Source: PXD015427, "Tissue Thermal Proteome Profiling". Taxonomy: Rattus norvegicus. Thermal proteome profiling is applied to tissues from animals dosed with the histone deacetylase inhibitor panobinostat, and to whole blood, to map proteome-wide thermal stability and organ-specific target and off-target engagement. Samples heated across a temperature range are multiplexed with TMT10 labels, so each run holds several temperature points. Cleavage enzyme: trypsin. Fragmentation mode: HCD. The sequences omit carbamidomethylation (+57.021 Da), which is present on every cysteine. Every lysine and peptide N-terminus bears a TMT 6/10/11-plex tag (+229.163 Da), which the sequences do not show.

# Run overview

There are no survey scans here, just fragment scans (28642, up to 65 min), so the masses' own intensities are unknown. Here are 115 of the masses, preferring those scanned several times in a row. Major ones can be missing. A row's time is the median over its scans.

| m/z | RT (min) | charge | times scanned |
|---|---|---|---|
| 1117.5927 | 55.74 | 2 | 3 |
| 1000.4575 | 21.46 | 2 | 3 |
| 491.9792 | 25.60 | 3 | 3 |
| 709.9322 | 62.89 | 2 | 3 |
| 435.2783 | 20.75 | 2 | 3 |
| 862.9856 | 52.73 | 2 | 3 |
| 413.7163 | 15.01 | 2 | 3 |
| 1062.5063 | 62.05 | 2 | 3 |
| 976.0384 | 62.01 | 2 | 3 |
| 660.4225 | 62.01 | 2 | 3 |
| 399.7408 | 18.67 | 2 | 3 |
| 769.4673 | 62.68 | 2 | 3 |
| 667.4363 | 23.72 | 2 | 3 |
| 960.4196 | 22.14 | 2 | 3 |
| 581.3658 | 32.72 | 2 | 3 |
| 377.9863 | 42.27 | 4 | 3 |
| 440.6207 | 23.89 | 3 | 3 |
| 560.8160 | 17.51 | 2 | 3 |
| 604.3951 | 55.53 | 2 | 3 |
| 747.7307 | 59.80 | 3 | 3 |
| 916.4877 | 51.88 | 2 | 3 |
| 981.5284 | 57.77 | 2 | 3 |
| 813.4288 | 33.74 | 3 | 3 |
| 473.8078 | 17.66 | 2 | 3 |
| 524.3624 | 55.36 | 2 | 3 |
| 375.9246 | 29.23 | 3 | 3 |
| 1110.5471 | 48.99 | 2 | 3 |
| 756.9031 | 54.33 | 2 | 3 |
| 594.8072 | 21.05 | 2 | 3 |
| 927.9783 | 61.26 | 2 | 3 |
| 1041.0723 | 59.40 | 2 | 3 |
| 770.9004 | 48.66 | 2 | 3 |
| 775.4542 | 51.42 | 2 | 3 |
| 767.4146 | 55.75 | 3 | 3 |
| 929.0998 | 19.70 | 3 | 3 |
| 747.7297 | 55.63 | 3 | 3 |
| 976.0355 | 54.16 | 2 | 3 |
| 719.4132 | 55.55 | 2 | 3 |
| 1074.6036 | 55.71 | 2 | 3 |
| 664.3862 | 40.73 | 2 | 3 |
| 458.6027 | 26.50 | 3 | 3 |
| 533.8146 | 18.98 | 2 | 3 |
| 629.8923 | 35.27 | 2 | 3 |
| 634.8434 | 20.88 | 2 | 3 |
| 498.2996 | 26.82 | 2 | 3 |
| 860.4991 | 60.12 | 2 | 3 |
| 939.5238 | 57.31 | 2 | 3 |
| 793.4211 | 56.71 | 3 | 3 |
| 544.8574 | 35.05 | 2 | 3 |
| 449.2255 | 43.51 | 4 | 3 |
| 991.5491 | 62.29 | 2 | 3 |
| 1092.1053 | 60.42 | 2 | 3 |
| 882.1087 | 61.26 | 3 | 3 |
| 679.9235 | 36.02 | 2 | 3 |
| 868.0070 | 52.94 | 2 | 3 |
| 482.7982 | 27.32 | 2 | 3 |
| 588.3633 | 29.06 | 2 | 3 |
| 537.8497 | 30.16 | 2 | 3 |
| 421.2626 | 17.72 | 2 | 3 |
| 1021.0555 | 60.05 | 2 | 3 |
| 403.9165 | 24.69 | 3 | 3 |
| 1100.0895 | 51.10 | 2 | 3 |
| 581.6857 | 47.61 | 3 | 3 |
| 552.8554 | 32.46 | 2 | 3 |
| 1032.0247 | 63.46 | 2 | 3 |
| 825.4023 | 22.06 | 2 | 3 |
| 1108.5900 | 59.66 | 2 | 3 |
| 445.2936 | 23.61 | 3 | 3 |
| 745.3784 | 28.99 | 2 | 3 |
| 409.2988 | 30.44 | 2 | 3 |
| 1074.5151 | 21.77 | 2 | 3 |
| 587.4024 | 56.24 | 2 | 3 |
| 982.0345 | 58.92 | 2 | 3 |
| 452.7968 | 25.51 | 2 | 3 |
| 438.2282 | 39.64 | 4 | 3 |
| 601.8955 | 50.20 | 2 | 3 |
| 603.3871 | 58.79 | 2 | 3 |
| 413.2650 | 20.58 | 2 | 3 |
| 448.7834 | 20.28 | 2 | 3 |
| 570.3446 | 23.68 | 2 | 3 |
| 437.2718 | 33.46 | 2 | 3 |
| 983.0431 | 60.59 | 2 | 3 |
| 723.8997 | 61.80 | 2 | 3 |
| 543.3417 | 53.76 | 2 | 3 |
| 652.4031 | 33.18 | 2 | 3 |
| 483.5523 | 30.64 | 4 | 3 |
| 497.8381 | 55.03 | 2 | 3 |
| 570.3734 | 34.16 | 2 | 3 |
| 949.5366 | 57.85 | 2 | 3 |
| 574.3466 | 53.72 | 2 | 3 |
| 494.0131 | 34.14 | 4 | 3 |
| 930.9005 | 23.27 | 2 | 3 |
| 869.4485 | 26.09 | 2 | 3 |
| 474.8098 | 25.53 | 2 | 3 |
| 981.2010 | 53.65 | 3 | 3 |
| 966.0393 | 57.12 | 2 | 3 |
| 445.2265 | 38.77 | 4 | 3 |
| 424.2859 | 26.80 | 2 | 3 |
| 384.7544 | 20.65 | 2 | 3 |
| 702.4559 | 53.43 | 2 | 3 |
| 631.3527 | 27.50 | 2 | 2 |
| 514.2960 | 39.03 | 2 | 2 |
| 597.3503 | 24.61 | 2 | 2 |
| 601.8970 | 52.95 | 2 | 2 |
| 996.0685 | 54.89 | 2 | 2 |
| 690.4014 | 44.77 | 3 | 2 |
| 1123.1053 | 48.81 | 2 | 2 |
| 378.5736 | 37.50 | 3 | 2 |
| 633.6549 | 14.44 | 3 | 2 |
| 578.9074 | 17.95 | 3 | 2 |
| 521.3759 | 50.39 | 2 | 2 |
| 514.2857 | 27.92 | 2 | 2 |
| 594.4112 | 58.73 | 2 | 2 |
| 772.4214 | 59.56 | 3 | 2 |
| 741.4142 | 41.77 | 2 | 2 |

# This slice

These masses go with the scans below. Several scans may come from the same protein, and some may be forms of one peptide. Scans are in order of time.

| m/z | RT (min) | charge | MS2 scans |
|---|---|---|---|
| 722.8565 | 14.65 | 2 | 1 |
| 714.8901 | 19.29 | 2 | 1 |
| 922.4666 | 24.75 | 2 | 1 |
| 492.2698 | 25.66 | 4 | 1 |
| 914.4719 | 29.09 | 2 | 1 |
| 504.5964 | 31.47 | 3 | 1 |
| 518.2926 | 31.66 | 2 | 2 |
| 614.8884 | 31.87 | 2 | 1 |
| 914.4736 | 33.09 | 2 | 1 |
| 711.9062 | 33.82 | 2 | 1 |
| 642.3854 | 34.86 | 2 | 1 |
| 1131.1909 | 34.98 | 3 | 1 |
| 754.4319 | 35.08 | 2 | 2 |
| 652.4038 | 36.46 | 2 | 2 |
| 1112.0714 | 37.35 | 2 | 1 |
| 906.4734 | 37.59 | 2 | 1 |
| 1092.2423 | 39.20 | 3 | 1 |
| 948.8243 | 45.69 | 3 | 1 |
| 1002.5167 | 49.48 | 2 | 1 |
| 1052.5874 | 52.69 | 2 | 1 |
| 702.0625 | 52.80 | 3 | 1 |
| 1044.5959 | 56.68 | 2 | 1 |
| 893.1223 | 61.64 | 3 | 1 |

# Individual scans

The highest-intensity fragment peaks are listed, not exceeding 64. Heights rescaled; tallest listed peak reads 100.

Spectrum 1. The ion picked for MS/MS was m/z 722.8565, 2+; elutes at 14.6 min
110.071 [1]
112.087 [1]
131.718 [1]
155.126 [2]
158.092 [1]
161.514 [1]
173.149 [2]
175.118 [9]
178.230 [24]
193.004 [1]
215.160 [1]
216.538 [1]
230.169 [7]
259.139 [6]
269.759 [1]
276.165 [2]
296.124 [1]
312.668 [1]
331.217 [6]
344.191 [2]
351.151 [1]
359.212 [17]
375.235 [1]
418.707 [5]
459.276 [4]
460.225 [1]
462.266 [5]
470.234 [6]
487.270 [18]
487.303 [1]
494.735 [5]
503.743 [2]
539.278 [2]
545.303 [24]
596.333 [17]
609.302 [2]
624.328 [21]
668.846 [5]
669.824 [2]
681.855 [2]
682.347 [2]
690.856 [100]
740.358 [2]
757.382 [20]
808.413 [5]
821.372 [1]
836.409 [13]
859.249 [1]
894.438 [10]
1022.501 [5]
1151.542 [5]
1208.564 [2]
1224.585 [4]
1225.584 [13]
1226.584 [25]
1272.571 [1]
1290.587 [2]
Peptide call: EQHPDM(ox)SVTR (near certain)
Fragment assignments: imm. H at 110.07 | imm. R-NH3 at 112.09 | y1-NH3 at 158.09 | y1 at 175.12 | cleaved tag at 230.17 | y2-NH3 at 259.14 | y2 at 276.17 | a1 at 331.22 | b1 at 359.21 | y3 at 375.24 | b5^2 at 418.71 | a2 at 459.28 | y4 at 462.27 | b2 at 487.27 | y5-CH4SO at 545.30 | a3 at 596.33 | y5 at 609.30 | b3 at 624.33 | parent-CH4SO^2 at 690.86 | y7-CH4SO at 757.38 | a5 at 808.41 | y7 at 821.37 | b5 at 836.41 | y8-CH4SO at 894.44 | y9-CH4SO at 1022.50 | b8-H2O at 1151.54

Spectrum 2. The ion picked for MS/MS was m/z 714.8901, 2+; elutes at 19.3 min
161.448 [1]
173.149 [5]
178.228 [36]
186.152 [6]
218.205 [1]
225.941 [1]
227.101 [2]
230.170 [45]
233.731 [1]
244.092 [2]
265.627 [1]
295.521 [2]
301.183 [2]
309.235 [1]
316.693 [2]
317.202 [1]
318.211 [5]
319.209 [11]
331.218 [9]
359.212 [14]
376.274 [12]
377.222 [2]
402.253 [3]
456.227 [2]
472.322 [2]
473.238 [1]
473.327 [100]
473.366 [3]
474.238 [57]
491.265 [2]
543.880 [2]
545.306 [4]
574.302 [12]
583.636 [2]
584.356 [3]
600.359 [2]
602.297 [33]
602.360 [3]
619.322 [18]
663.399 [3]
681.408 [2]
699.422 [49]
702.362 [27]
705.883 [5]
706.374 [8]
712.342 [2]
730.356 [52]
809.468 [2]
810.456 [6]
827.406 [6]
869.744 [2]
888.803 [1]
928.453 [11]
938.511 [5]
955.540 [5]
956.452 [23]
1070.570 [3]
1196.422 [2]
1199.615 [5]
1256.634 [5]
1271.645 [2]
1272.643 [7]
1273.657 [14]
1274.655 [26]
Peptide call: EDQQPEPK (near certain)
Fragment assignments: PE internal at 227.10 | cleaved tag at 230.17 | DQ internal at 244.09 | a1 at 331.22 | b1 at 359.21 | y1 at 376.27 | b2-H2O at 456.23 | y2 at 473.33 | b2 at 474.24 | a3 at 574.30 | y3-H2O at 584.36 | b3 at 602.30 | y4-H2O at 681.41 | y4 at 699.42 | a4 at 702.36 | parent-H2O^2 at 705.88 | parent-NH3^2 at 706.37 | b4-H2O at 712.34 | b4 at 730.36 | y5-H2O at 809.47 | y5-NH3 at 810.46 | b5 at 827.41 | a6 at 928.45 | y6-NH3 at 938.51 | y6 at 955.54 | b6 at 956.45 | y7 at 1070.57

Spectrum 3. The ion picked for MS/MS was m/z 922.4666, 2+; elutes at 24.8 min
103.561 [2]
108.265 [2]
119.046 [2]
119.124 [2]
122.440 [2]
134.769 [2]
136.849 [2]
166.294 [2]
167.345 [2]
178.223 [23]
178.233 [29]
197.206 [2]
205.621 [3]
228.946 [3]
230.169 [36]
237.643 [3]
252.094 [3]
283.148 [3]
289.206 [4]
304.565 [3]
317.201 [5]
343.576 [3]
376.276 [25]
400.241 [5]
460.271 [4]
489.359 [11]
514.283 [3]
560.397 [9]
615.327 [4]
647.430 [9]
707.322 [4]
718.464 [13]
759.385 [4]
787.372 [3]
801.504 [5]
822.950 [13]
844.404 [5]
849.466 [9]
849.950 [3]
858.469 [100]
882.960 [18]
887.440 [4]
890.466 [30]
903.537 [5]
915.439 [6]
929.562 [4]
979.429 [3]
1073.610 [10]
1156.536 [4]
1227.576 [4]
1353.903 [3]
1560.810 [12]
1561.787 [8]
Peptide call: SM(ox)NEGSGAM(ox)ASALK (near certain)
Fragment assignments: cleaved tag at 230.17 | a1 at 289.21 | b1 at 317.20 | y1 at 376.28 | b2-CH4SO at 400.24 | y2 at 489.36 | b3-CH4SO at 514.28 | y3 at 560.40 | y4 at 647.43 | b4 at 707.32 | y5 at 718.46 | b6-CH4SO at 787.37 | y6-CH4SO at 801.50 | b7-CH4SO at 844.40 | parent-CH4SO^2 at 890.47 | b8-CH4SO at 915.44 | y8-CH4SO at 929.56 | b8 at 979.43 | y10-CH4SO at 1073.61

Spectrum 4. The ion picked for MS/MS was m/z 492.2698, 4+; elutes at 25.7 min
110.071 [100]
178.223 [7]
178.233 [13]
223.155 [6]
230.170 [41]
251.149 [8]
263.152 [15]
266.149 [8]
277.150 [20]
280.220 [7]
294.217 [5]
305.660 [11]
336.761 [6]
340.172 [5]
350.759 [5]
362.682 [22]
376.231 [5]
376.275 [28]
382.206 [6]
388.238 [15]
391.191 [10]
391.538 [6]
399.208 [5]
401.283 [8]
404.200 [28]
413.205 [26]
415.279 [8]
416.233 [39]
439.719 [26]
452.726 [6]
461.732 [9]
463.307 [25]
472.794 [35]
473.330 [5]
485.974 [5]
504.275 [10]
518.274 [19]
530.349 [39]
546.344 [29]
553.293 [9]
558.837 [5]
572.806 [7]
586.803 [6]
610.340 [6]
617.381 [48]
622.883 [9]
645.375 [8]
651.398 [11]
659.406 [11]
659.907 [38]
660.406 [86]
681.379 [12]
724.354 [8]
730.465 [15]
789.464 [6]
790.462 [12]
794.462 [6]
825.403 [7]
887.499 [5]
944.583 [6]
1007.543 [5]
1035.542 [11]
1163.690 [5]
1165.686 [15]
Peptide call: GEHGNTPLHLAM(ox)SK (near certain)
Fragment assignments: imm. H at 110.07 | y2-H2O^2 at 223.16 | cleaved tag at 230.17 | LH internal at 251.15 | b3^2 at 277.15 | b4^2 at 305.66 | b5^2 at 362.68 | y1 at 376.28 | a2 at 388.24 | b9^3 at 391.54 | b6-H2O^2 at 404.20 | b6^2 at 413.21 | b2 at 416.23 | b7-H2O^2 at 452.73 | b7^2 at 461.73 | y2 at 463.31 | b8^2 at 518.27 | y3-CH4SO at 546.34 | b3 at 553.29 | b9^2 at 586.80 | y3 at 610.34 | y4-CH4SO at 617.38 | y4 at 681.38 | b5 at 724.35 | y5-CH4SO at 730.47 | y5 at 794.46 | b6 at 825.40 | a8 at 1007.54 | b8 at 1035.54

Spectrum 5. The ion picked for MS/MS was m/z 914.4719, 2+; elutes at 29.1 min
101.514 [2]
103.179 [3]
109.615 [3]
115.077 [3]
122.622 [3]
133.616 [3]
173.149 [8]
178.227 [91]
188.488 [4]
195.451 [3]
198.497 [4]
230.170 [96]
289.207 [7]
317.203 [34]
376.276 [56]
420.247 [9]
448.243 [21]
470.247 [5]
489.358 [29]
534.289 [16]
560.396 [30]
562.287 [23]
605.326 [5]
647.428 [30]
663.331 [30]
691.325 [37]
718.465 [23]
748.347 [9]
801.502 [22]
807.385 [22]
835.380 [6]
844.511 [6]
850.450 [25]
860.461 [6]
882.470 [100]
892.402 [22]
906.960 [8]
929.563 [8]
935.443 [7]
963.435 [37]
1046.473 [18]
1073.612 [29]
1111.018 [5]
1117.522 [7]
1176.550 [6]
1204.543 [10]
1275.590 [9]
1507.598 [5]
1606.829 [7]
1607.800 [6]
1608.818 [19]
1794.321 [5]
Relative to scan 3, the neutral mass is about 15.99 Da lighter. The peaks in common include that scan's b1, y1, y2, y3, y4 and y5. Shifted by that mass: scan 3's b4 to 691.33, b8 to 963.44.
Peptide call: SMNEGSGAM(ox)ASALK (near certain)
Fragment assignments: cleaved tag at 230.17 | a1 at 289.21 | b1 at 317.20 | y1 at 376.28 | a2 at 420.25 | b2 at 448.24 | y2 at 489.36 | a3 at 534.29 | y3 at 560.40 | b3 at 562.29 | y4 at 647.43 | a4 at 663.33 | b4 at 691.33 | y5 at 718.47 | b5 at 748.35 | y6-CH4SO at 801.50 | a6 at 807.39 | b6 at 835.38 | parent-CH4SO^2 at 882.47 | b7 at 892.40 | y8-CH4SO at 929.56 | a8 at 935.44 | b8 at 963.44 | b9-CH4SO at 1046.47 | y10-CH4SO at 1073.61 | b11-CH4SO at 1204.54 | b12-CH4SO at 1275.59

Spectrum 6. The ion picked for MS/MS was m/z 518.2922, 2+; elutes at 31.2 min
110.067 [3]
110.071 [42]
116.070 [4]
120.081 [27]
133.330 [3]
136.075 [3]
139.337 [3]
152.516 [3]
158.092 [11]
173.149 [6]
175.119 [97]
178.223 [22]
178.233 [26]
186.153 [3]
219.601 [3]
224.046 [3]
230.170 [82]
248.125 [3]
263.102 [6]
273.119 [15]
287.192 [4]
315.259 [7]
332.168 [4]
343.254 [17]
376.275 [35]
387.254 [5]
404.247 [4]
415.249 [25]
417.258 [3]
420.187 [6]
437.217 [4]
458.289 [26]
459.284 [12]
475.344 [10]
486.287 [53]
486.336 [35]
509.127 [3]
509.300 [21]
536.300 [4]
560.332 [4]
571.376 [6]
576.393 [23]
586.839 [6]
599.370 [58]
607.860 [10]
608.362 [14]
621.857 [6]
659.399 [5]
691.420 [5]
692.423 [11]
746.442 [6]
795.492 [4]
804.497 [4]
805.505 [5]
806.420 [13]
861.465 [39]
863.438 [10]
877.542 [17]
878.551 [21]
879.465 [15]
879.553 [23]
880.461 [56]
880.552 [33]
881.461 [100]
Peptide call: GQALFDR (very likely)
Fragment assignments: imm. F at 120.08 | y1-NH3 at 158.09 | y1 at 175.12 | cleaved tag at 230.17 | y2-NH3 at 273.12 | b1 at 287.19 | a2 at 387.25 | b2 at 415.25 | y3-NH3 at 420.19 | y3 at 437.22 | a3 at 458.29 | b3 at 486.29 | a4 at 571.38 | b4 at 599.37 | b5 at 746.44 | b6 at 861.47

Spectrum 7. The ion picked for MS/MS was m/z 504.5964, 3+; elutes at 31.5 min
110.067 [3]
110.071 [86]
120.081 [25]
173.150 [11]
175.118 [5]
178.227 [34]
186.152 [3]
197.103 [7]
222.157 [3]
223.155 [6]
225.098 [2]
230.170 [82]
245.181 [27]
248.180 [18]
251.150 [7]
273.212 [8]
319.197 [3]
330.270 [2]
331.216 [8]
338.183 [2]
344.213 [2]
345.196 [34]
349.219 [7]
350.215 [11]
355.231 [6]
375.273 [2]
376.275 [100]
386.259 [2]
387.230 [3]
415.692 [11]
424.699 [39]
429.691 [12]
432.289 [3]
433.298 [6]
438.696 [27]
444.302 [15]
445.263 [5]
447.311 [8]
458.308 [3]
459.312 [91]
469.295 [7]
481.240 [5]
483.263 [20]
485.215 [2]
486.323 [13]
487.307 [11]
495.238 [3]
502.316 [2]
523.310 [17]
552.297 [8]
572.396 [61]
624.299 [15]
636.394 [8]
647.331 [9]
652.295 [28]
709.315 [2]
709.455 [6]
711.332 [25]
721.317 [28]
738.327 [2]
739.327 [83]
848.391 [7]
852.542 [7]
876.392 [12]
Peptide call: N(deam)CFSHLM(ox)K (near certain)
Fragment assignments: imm. H at 110.07 | imm. F at 120.08 | SH-CO internal at 197.10 | HL-CO internal at 223.16 | SH internal at 225.10 | cleaved tag at 230.17 | HL internal at 251.15 | SHL internal at 338.18 | b1 at 345.20 | y4-CH4SO^2 at 355.23 | y1 at 376.28 | y4^2 at 387.23 | b5-H2O^2 at 429.69 | b5^2 at 438.70 | y2-CH4SO at 459.31 | parent-CH4SO^3 at 483.26 | SHLM(ox) internal at 485.22 | b6^2 at 495.24 | y2 at 523.31 | y3-CH4SO at 572.40 | a3 at 624.30 | y3 at 636.39 | b3 at 652.30 | y4-CH4SO at 709.46 | a4 at 711.33 | b4-H2O at 721.32 | b4 at 739.33 | a5 at 848.39 | b5 at 876.39

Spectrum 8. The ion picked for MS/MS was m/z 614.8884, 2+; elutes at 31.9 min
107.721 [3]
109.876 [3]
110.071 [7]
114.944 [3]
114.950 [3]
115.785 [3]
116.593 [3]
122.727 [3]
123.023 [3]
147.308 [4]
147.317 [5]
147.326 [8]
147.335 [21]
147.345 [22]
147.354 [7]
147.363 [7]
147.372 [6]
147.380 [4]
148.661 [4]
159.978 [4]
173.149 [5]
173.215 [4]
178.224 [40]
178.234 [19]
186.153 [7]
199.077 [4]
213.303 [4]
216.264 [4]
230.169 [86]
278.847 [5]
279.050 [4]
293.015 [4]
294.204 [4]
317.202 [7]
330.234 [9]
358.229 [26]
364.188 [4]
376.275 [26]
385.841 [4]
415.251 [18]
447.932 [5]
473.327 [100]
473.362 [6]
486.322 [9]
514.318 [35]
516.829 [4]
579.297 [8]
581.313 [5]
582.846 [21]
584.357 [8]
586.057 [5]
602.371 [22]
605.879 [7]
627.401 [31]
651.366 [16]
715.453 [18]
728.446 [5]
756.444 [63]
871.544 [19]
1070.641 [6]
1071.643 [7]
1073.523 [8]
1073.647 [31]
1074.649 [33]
Peptide call: QGVLEPK (near certain)
Fragment assignments: cleaved tag at 230.17 | a1 at 330.23 | b1 at 358.23 | y1 at 376.28 | b2 at 415.25 | y2 at 473.33 | a3 at 486.32 | b3 at 514.32 | y3-H2O at 584.36 | y3 at 602.37 | parent-H2O^2 at 605.88 | b4 at 627.40 | y4 at 715.45 | a5 at 728.45 | b5 at 756.44 | y6 at 871.54

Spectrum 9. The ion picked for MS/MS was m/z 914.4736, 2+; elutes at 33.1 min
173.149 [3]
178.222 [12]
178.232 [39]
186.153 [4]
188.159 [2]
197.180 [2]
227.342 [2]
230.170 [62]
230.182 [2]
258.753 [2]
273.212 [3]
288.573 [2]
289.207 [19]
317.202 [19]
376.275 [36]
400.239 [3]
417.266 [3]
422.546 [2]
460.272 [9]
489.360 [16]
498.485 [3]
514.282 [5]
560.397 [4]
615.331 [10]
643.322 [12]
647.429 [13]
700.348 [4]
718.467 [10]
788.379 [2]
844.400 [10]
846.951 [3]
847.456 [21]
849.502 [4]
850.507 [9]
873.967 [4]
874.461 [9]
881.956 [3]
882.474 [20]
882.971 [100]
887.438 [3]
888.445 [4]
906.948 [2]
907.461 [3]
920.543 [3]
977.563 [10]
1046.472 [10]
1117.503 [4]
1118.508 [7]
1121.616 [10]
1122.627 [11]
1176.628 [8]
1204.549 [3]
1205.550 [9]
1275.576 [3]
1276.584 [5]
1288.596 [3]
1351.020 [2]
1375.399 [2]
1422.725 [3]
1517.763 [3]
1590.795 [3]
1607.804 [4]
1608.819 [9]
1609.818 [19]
Same precursor as scan 5, but 4 min later. A modification may sit on another residue here, which would move the fragments between the two sites. Recurring here: scan 5's b1, y1, y2, y3, y4 and y5.
Peptide call: SM(ox)NEGSGAMASALK (near certain)
Fragment assignments: cleaved tag at 230.17 | a1 at 289.21 | b1 at 317.20 | y1 at 376.28 | b2-CH4SO at 400.24 | y2 at 489.36 | b3-CH4SO at 514.28 | y3 at 560.40 | b4-CH4SO at 643.32 | y4 at 647.43 | b5-CH4SO at 700.35 | y5 at 718.47 | b7-CH4SO at 844.40 | y6 at 849.50 | parent-CH4SO^2 at 882.47 | y7 at 920.54 | y8 at 977.56 | b9-CH4SO at 1046.47 | y10 at 1121.62 | y10 13C at 1122.63 | b11-CH4SO at 1204.55 | b12-CH4SO at 1275.58 | b12-CH4SO 13C at 1276.58

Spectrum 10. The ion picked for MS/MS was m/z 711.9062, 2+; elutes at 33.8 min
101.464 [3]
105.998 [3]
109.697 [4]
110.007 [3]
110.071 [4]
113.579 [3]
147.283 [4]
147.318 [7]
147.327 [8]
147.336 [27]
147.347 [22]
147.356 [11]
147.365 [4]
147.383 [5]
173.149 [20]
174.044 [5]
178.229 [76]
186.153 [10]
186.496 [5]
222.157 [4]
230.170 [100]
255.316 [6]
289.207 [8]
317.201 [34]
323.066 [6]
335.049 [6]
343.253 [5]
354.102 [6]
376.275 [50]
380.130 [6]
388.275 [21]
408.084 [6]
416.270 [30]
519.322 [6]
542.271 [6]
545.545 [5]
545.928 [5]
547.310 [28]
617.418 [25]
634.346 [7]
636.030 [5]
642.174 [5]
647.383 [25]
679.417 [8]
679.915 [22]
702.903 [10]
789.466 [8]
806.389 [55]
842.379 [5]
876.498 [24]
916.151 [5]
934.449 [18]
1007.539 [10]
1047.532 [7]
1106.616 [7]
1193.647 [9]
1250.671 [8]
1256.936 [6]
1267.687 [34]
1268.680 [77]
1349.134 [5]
Peptide call: SVMSGDQLK (near certain)
Fragment assignments: cleaved tag at 230.17 | a1 at 289.21 | b1 at 317.20 | y1 at 376.28 | a2 at 388.28 | b2 at 416.27 | b3 at 547.31 | y3 at 617.42 | b4 at 634.35 | parent-H2O^2 at 702.90 | y5 at 789.47 | b6 at 806.39 | y6 at 876.50 | b7 at 934.45 | y7 at 1007.54 | b8 at 1047.53 | y8 at 1106.62

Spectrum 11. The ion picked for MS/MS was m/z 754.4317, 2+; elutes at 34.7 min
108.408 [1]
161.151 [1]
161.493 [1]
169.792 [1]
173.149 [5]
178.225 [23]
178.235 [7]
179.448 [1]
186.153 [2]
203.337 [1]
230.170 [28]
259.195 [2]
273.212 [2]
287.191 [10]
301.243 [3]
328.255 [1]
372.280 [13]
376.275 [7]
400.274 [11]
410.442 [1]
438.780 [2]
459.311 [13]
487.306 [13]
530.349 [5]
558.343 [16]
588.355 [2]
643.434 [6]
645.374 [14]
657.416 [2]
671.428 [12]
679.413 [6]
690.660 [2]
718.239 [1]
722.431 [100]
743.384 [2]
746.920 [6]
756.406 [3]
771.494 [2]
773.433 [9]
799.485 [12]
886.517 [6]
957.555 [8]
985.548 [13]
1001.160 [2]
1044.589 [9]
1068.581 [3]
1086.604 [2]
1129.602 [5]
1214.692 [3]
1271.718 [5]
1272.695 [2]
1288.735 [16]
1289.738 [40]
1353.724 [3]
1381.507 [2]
Peptide call: GISALQGEM(ox)K (near certain)
Fragment assignments: cleaved tag at 230.17 | a1 at 259.20 | b1 at 287.19 | a2 at 372.28 | y1 at 376.28 | b2 at 400.27 | a3 at 459.31 | b3 at 487.31 | a4 at 530.35 | b4 at 558.34 | y3-CH4SO at 588.36 | a5 at 643.43 | y4-CH4SO at 645.37 | b5 at 671.43 | parent-CH4SO^2 at 722.43 | a6 at 771.49 | y5-CH4SO at 773.43 | b6 at 799.49 | y6-CH4SO at 886.52 | a8 at 957.56 | b8 at 985.55 | y8-CH4SO at 1044.59 | b9-CH4SO at 1068.58

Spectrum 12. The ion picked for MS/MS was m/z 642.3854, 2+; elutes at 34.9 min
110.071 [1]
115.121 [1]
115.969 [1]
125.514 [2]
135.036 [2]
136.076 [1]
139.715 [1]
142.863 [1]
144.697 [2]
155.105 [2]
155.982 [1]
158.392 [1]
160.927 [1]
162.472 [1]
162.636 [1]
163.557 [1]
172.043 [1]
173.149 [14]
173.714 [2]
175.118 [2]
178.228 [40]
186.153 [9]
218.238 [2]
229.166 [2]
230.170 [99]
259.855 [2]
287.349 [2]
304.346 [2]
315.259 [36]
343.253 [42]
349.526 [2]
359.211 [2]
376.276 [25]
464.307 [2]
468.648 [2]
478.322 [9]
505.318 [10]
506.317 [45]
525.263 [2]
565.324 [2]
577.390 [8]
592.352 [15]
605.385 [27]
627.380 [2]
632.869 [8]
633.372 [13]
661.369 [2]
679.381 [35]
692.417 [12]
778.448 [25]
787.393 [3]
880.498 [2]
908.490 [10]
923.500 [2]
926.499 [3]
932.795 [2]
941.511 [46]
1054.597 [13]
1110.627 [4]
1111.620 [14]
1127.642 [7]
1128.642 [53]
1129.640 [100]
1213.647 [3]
Peptide call: LYVSSEK (near certain)
Fragment assignments: imm. Y at 136.08 | cleaved tag at 230.17 | a1 at 315.26 | b1 at 343.25 | y1 at 376.28 | a2 at 478.32 | y2 at 505.32 | b2 at 506.32 | a3 at 577.39 | y3 at 592.35 | b3 at 605.39 | parent-H2O^2 at 633.37 | y4-H2O at 661.37 | y4 at 679.38 | b4 at 692.42 | y5 at 778.45 | a6 at 880.50 | b6 at 908.49 | y6-H2O at 923.50 | y6 at 941.51

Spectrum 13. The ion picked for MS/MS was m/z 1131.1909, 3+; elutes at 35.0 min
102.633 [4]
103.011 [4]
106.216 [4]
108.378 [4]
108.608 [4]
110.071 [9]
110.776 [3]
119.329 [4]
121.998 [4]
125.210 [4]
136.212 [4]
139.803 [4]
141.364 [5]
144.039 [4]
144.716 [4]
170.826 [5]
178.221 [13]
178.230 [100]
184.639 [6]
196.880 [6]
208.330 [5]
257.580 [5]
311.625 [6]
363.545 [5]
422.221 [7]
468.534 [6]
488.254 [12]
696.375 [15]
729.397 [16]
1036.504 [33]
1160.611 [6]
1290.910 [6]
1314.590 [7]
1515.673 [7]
Peptide call: EELQNM(ox)SADDLPDSASQAAHPQDSALSYR (toss-up)
Fragment assignments: imm. H at 110.07 | b2 at 488.25 | y6 at 696.38 | b4 at 729.40 | y9 at 1036.50

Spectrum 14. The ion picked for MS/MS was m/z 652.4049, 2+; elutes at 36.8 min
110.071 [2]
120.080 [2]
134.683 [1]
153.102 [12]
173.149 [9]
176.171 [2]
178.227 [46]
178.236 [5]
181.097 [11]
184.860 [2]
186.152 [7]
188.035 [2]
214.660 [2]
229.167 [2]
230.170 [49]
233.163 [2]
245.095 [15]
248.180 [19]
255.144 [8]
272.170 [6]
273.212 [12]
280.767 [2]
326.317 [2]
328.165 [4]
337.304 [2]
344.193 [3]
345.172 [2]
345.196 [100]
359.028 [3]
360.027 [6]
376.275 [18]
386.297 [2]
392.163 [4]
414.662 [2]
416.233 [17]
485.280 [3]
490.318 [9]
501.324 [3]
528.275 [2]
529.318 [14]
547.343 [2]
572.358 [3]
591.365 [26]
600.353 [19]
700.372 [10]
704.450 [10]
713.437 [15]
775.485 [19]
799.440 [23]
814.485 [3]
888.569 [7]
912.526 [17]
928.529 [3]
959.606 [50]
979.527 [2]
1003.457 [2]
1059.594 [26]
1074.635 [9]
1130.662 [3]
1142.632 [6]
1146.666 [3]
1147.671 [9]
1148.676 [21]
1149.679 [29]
Peptide call: N(deam)AIAITNK (near certain)
Fragment assignments: cleaved tag at 230.17 | b1 at 345.20 | y1 at 376.28 | b2 at 416.23 | y2 at 490.32 | a3 at 501.32 | b3 at 529.32 | a4 at 572.36 | y3 at 591.37 | b4 at 600.35 | y4 at 704.45 | b5 at 713.44 | y5 at 775.49 | b6 at 814.49 | y6 at 888.57 | b7 at 928.53 | y7 at 959.61

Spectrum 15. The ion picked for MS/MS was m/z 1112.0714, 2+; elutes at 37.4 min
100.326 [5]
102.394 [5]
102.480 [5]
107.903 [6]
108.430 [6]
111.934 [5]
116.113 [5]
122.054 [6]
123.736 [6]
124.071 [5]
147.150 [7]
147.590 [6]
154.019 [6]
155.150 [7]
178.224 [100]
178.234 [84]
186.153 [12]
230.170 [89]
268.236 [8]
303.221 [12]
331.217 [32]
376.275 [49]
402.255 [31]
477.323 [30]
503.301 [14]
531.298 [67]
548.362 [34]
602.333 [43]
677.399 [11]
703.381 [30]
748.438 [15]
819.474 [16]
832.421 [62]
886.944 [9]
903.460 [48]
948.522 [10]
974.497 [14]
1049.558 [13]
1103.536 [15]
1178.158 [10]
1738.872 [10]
Peptide call: TAEATEAAEATEAAEATK (near certain)
Fragment assignments: cleaved tag at 230.17 | a1 at 303.22 | b1 at 331.22 | y1 at 376.28 | b2 at 402.26 | y2 at 477.32 | a3 at 503.30 | b3 at 531.30 | y3 at 548.36 | b4 at 602.33 | y4 at 677.40 | b5 at 703.38 | y5 at 748.44 | y6 at 819.47 | b6 at 832.42 | b7 at 903.46 | y7 at 948.52 | b8 at 974.50 | y8 at 1049.56 | b9 at 1103.54

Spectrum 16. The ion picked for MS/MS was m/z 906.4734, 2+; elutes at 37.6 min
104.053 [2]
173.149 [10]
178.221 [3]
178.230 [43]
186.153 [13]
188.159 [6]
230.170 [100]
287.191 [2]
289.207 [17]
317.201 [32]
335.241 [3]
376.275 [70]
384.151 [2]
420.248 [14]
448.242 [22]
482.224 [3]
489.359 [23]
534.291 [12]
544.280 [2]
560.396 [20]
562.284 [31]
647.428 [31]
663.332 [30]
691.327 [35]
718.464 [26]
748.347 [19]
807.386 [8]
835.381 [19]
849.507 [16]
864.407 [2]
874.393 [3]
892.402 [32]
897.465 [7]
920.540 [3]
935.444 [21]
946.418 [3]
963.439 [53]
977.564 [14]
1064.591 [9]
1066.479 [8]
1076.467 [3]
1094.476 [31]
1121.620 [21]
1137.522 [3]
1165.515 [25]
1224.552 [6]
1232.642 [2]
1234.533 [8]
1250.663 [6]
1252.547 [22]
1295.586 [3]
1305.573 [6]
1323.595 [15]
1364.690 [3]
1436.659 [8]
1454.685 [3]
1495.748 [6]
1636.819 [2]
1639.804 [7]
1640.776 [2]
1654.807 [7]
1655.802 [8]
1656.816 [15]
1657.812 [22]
Against scan 5, this peptide measures about 16.00 Da lighter. The peaks in common include that scan's b6, b7, b8, y1, y2, y3, y4 and y5.
Peptide call: SMNEGSGAMASALK (near certain)
Fragment assignments: imm. M at 104.05 | cleaved tag at 230.17 | a1 at 289.21 | b1 at 317.20 | y1 at 376.28 | a2 at 420.25 | b2 at 448.24 | y2 at 489.36 | a3 at 534.29 | b3-H2O at 544.28 | y3 at 560.40 | b3 at 562.28 | y4 at 647.43 | a4 at 663.33 | b4 at 691.33 | y5 at 718.46 | b5 at 748.35 | a6 at 807.39 | b6 at 835.38 | y6 at 849.51 | a7 at 864.41 | b7-H2O at 874.39 | b7 at 892.40 | parent-H2O^2 at 897.47 | y7 at 920.54 | a8 at 935.44 | b8-NH3 at 946.42 | b8 at 963.44 | y8 at 977.56 | y9 at 1064.59 | a9 at 1066.48 | b9-H2O at 1076.47 | b9 at 1094.48 | y10 at 1121.62 | a10 at 1137.52 | b10 at 1165.52 | a11 at 1224.55 | y11-H2O at 1232.64 | b11-H2O at 1234.53 | y11 at 1250.66 | b11 at 1252.55 | a12 at 1295.59 | b12-H2O at 1305.57 | b12 at 1323.60 | y12 at 1364.69 | b13 at 1436.66 | y13 at 1495.75

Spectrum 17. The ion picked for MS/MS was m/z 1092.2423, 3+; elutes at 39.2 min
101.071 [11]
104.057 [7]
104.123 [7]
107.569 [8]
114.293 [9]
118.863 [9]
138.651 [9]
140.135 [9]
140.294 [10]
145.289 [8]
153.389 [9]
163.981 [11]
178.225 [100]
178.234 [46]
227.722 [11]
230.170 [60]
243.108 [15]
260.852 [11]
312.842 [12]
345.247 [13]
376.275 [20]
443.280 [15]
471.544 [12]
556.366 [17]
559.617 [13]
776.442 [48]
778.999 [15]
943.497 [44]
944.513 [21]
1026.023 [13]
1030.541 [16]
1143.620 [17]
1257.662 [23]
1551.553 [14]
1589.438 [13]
Peptide call: VGGLQGSDSLNIQQNQTSGGSLQGSQQK (very likely)
Fragment assignments: imm. Q at 101.07 | cleaved tag at 230.17 | y1 at 376.28 | b3 at 443.28 | b4 at 556.37 | y5 at 776.44 | b8 at 943.50 | b9 at 1030.54 | b10 at 1143.62 | b11 at 1257.66

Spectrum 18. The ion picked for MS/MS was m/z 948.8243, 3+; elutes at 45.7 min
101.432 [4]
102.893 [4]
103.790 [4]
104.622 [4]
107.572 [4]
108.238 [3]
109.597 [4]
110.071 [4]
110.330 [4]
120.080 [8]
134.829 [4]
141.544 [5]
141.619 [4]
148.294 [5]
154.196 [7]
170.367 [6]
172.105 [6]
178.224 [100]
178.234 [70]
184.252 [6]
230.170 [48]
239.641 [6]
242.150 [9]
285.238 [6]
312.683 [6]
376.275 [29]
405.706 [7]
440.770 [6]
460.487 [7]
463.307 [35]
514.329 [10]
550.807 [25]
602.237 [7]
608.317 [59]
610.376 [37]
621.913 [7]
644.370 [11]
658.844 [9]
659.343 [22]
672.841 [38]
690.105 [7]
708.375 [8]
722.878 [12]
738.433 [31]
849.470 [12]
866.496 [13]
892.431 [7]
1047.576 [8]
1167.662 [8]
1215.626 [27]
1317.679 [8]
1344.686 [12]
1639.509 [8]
Peptide call: QRFPLGGDDEVM(ox)SSTLQQFSK (near certain)
Fragment assignments: imm. F at 120.08 | cleaved tag at 230.17 | LQ internal at 242.15 | y1 at 376.28 | y2 at 463.31 | b2 at 514.33 | b8^2 at 550.81 | b9^2 at 608.32 | y3 at 610.38 | b3-NH3 at 644.37 | b10^2 at 672.84 | y4 at 738.43 | y5-NH3 at 849.47 | y5 at 866.50 | y8 at 1167.66 | b9 at 1215.63 | b10 at 1344.69

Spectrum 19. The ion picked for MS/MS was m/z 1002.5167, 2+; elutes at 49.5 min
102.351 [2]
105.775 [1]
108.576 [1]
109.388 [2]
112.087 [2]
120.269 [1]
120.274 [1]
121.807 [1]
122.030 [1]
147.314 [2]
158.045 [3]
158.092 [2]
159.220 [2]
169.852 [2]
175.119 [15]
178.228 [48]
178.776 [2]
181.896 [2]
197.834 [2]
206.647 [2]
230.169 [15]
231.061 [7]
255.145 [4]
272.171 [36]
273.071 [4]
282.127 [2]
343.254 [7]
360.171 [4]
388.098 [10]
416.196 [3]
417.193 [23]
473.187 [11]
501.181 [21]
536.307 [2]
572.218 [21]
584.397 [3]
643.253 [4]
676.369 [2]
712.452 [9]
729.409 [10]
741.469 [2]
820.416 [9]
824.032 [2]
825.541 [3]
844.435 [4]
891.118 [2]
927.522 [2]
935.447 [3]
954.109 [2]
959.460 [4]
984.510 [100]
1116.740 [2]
Peptide call: LLQQLAM(ox)TGTEEGDPR (very likely)
Fragment assignments: imm. R-NH3 at 112.09 | y1-NH3 at 158.09 | y1 at 175.12 | cleaved tag at 230.17 | y2-NH3 at 255.15 | y2 at 272.17 | b1 at 343.25 | b3 at 584.40 | b4 at 712.45 | b5 at 825.54

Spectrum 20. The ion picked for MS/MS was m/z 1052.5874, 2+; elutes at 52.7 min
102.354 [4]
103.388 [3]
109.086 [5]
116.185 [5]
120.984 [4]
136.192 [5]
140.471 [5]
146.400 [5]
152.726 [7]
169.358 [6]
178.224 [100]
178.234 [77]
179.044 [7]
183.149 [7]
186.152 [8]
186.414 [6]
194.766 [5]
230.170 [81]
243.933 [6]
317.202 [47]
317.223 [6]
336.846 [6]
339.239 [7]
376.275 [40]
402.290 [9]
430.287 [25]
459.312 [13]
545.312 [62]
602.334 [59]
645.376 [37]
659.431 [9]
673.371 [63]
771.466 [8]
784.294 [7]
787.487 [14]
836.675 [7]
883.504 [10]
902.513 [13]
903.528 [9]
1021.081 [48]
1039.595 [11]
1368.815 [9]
Peptide call: SLDGAPIGVVDQSLM(ox)K (near certain)
Fragment assignments: cleaved tag at 230.17 | b1 at 317.20 | y1 at 376.28 | a2 at 402.29 | b2 at 430.29 | y2-CH4SO at 459.31 | b3 at 545.31 | b4 at 602.33 | a5 at 645.38 | y4-CH4SO at 659.43 | b5 at 673.37 | y5-CH4SO at 787.49 | b7 at 883.50 | y6-CH4SO at 902.51 | b9 at 1039.60

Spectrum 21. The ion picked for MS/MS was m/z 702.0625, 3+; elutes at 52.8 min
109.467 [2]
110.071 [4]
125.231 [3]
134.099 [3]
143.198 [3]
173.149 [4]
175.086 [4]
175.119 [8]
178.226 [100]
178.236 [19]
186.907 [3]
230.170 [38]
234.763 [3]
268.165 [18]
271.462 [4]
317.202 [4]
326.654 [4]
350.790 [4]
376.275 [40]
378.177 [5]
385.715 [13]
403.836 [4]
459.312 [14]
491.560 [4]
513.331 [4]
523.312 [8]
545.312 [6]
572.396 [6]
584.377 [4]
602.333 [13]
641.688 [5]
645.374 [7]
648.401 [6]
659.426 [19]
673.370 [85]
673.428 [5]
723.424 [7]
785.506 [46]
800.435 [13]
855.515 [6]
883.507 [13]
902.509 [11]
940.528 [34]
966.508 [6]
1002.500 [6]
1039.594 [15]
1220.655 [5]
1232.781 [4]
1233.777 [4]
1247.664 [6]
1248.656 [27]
The same neutral mass as scan 20, in a different charge state and at about the same time. Shared peaks include that scan's b1, b3, b4, b5, b7, b9 and y1.
Peptide call: SLDGAPIGVVDQSLM(ox)K (near certain)
Fragment assignments: cleaved tag at 230.17 | PIG internal at 268.17 | b1 at 317.20 | y1 at 376.28 | y2-CH4SO at 459.31 | y2 at 523.31 | b3 at 545.31 | y3-CH4SO at 572.40 | b4 at 602.33 | a5 at 645.37 | y4-CH4SO at 659.43 | b5 at 673.37 | y4 at 723.42 | a7 at 855.52 | b7 at 883.51 | y6-CH4SO at 902.51 | b8 at 940.53 | y6 at 966.51 | b9 at 1039.59

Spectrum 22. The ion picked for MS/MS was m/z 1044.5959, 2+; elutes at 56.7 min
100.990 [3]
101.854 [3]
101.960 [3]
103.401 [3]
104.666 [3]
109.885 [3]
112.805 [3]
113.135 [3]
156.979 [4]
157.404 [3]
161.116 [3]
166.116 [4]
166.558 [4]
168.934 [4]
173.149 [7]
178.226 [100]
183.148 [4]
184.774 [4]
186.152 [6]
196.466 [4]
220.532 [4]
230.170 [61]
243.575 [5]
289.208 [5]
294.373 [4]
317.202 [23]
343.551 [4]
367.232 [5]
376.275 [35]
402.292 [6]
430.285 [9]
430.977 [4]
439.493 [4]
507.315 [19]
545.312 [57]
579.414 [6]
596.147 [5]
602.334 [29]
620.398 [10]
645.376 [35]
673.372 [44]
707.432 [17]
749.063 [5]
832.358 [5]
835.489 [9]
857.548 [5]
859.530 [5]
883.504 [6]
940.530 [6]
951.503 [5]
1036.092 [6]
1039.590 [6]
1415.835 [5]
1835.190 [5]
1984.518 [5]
Compared with scan 20, the neutral mass is about 15.98 Da lighter. Shared peaks include that scan's b1, b2, b3, b4, b5, b7, b9 and y1.
Peptide call: SLDGAPIGVVDQSLMK (near certain)
Fragment assignments: cleaved tag at 230.17 | a1 at 289.21 | b1 at 317.20 | PIGV internal at 367.23 | y1 at 376.28 | a2 at 402.29 | b2 at 430.29 | y2 at 507.32 | b3 at 545.31 | b4 at 602.33 | y3 at 620.40 | a5 at 645.38 | b5 at 673.37 | y4 at 707.43 | y5 at 835.49 | b7 at 883.50 | b8 at 940.53 | b9 at 1039.59

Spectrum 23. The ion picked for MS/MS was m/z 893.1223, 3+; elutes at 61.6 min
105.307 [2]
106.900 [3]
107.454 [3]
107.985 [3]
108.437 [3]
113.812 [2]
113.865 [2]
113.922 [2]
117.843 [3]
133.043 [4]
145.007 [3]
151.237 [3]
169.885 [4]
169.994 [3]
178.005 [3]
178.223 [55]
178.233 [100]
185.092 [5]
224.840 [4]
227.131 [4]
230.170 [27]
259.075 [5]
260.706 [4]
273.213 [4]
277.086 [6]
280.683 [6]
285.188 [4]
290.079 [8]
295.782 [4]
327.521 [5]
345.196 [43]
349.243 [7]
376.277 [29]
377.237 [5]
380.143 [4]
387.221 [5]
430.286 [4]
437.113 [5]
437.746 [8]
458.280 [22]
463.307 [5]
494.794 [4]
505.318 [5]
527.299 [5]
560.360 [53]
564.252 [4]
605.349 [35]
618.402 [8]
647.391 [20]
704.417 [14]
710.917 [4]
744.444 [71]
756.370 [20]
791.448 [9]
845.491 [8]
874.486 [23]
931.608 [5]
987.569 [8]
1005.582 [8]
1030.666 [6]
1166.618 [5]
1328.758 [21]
Peptide call: FIDVSTLCEM(ox)LDYTPSPSK (near certain)
Fragment assignments: imm. C(cam) at 133.04 | cleaved tag at 230.17 | y3^2 at 280.68 | a1 at 349.24 | y1 at 376.28 | b1 at 377.24 | DYT internal at 380.14 | CEM(ox) internal at 437.11 | y2 at 463.31 | y3 at 560.36 | b3 at 605.35 | y4 at 647.39 | b4 at 704.42 | y5 at 744.44 | b5 at 791.45 | y6 at 845.49 | b6-H2O at 874.49 | b7-H2O at 987.57 | b7 at 1005.58

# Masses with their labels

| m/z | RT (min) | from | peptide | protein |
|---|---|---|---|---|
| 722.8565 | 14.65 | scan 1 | EQHPDM(ox)SVTR | Epb41l2 |
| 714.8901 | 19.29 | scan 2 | EDQQPEPK | Smap1 |
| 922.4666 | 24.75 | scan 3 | SM(ox)NEGSGAM(ox)ASALK | Mpi |
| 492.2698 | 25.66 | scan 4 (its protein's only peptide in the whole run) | GEHGNTPLHLAM(ox)SK | Pla2g6 (rests on one peptide) |
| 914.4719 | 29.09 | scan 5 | SMNEGSGAM(ox)ASALK | Mpi |
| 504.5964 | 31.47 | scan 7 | N(deam)CFSHLM(ox)K | Mpi |
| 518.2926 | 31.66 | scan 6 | GQALFDR | Epb41l2 |
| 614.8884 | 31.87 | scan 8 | QGVLEPK | Axdnd1 |
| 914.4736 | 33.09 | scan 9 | SM(ox)NEGSGAMASALK | Mpi |
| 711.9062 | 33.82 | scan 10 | SVMSGDQLK | Gapvd1 |
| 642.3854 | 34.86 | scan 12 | LYVSSEK | Gapvd1 |
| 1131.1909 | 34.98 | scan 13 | EELQNM(ox)SADDLPDSASQAAHPQDSALSYR (uncertain) | Gapvd1, if the peptide is right |
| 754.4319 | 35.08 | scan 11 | GISALQGEM(ox)K | Cog1 |
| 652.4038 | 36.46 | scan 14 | N(deam)AIAITNK | Smap1 |
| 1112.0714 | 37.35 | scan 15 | TAEATEAAEATEAAEATK | Axdnd1 |
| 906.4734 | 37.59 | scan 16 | SMNEGSGAMASALK | Mpi |
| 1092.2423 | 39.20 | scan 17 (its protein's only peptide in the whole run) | VGGLQGSDSLNIQQNQTSGGSLQGSQQK | Sp1 (rests on one peptide) |
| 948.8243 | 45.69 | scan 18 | QRFPLGGDDEVM(ox)SSTLQQFSK | Appl1 |
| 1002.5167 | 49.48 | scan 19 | LLQQLAM(ox)TGTEEGDPR | Gapvd1 |
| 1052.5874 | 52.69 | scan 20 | SLDGAPIGVVDQSLM(ox)K | Epb41l2 |
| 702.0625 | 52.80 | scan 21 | SLDGAPIGVVDQSLM(ox)K | Epb41l2 |
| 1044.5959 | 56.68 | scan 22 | SLDGAPIGVVDQSLMK | Epb41l2 |
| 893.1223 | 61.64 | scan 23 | FIDVSTLCEM(ox)LDYTPSPSK | Mpi |

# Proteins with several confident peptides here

- Scans 1, 6, 20, 21 and 22: 3 peptides of Erythrocyte membrane protein band 4.1-like 2 (Epb41l2, A0ABK0LQ45). These scans cover residues 235-241, 545-560 and 1000-1009 of its 1024 residues.
- Scans 2 and 14: 2 peptides of Small ArfGAP 1 (Smap1, M0RC57). These scans cover residues 234-241 and 270-277 of its 540 residues.
- Scans 3, 5, 7, 9, 16 and 23: 3 peptides of Mannose-6-phosphate isomerase (Mpi, Q68FX1). These scans cover residues 182-203 and 302-320 of its 423 residues.
- Scans 8 and 15: 2 peptides of Axonemal dynein light chain domain containing 1 (Axdnd1, A0A0G2K1R0). These scans cover residues 906-923 and 970-976 of its 1094 residues.
- Scans 10, 12 and 19: 3 peptides of GTPase activating protein and VPS9 domains 1 (Gapvd1, A0A8I5Y674). These scans cover residues 18-24, 347-362 and 423-431 of its 1457 residues. Scan 13 may belong here too.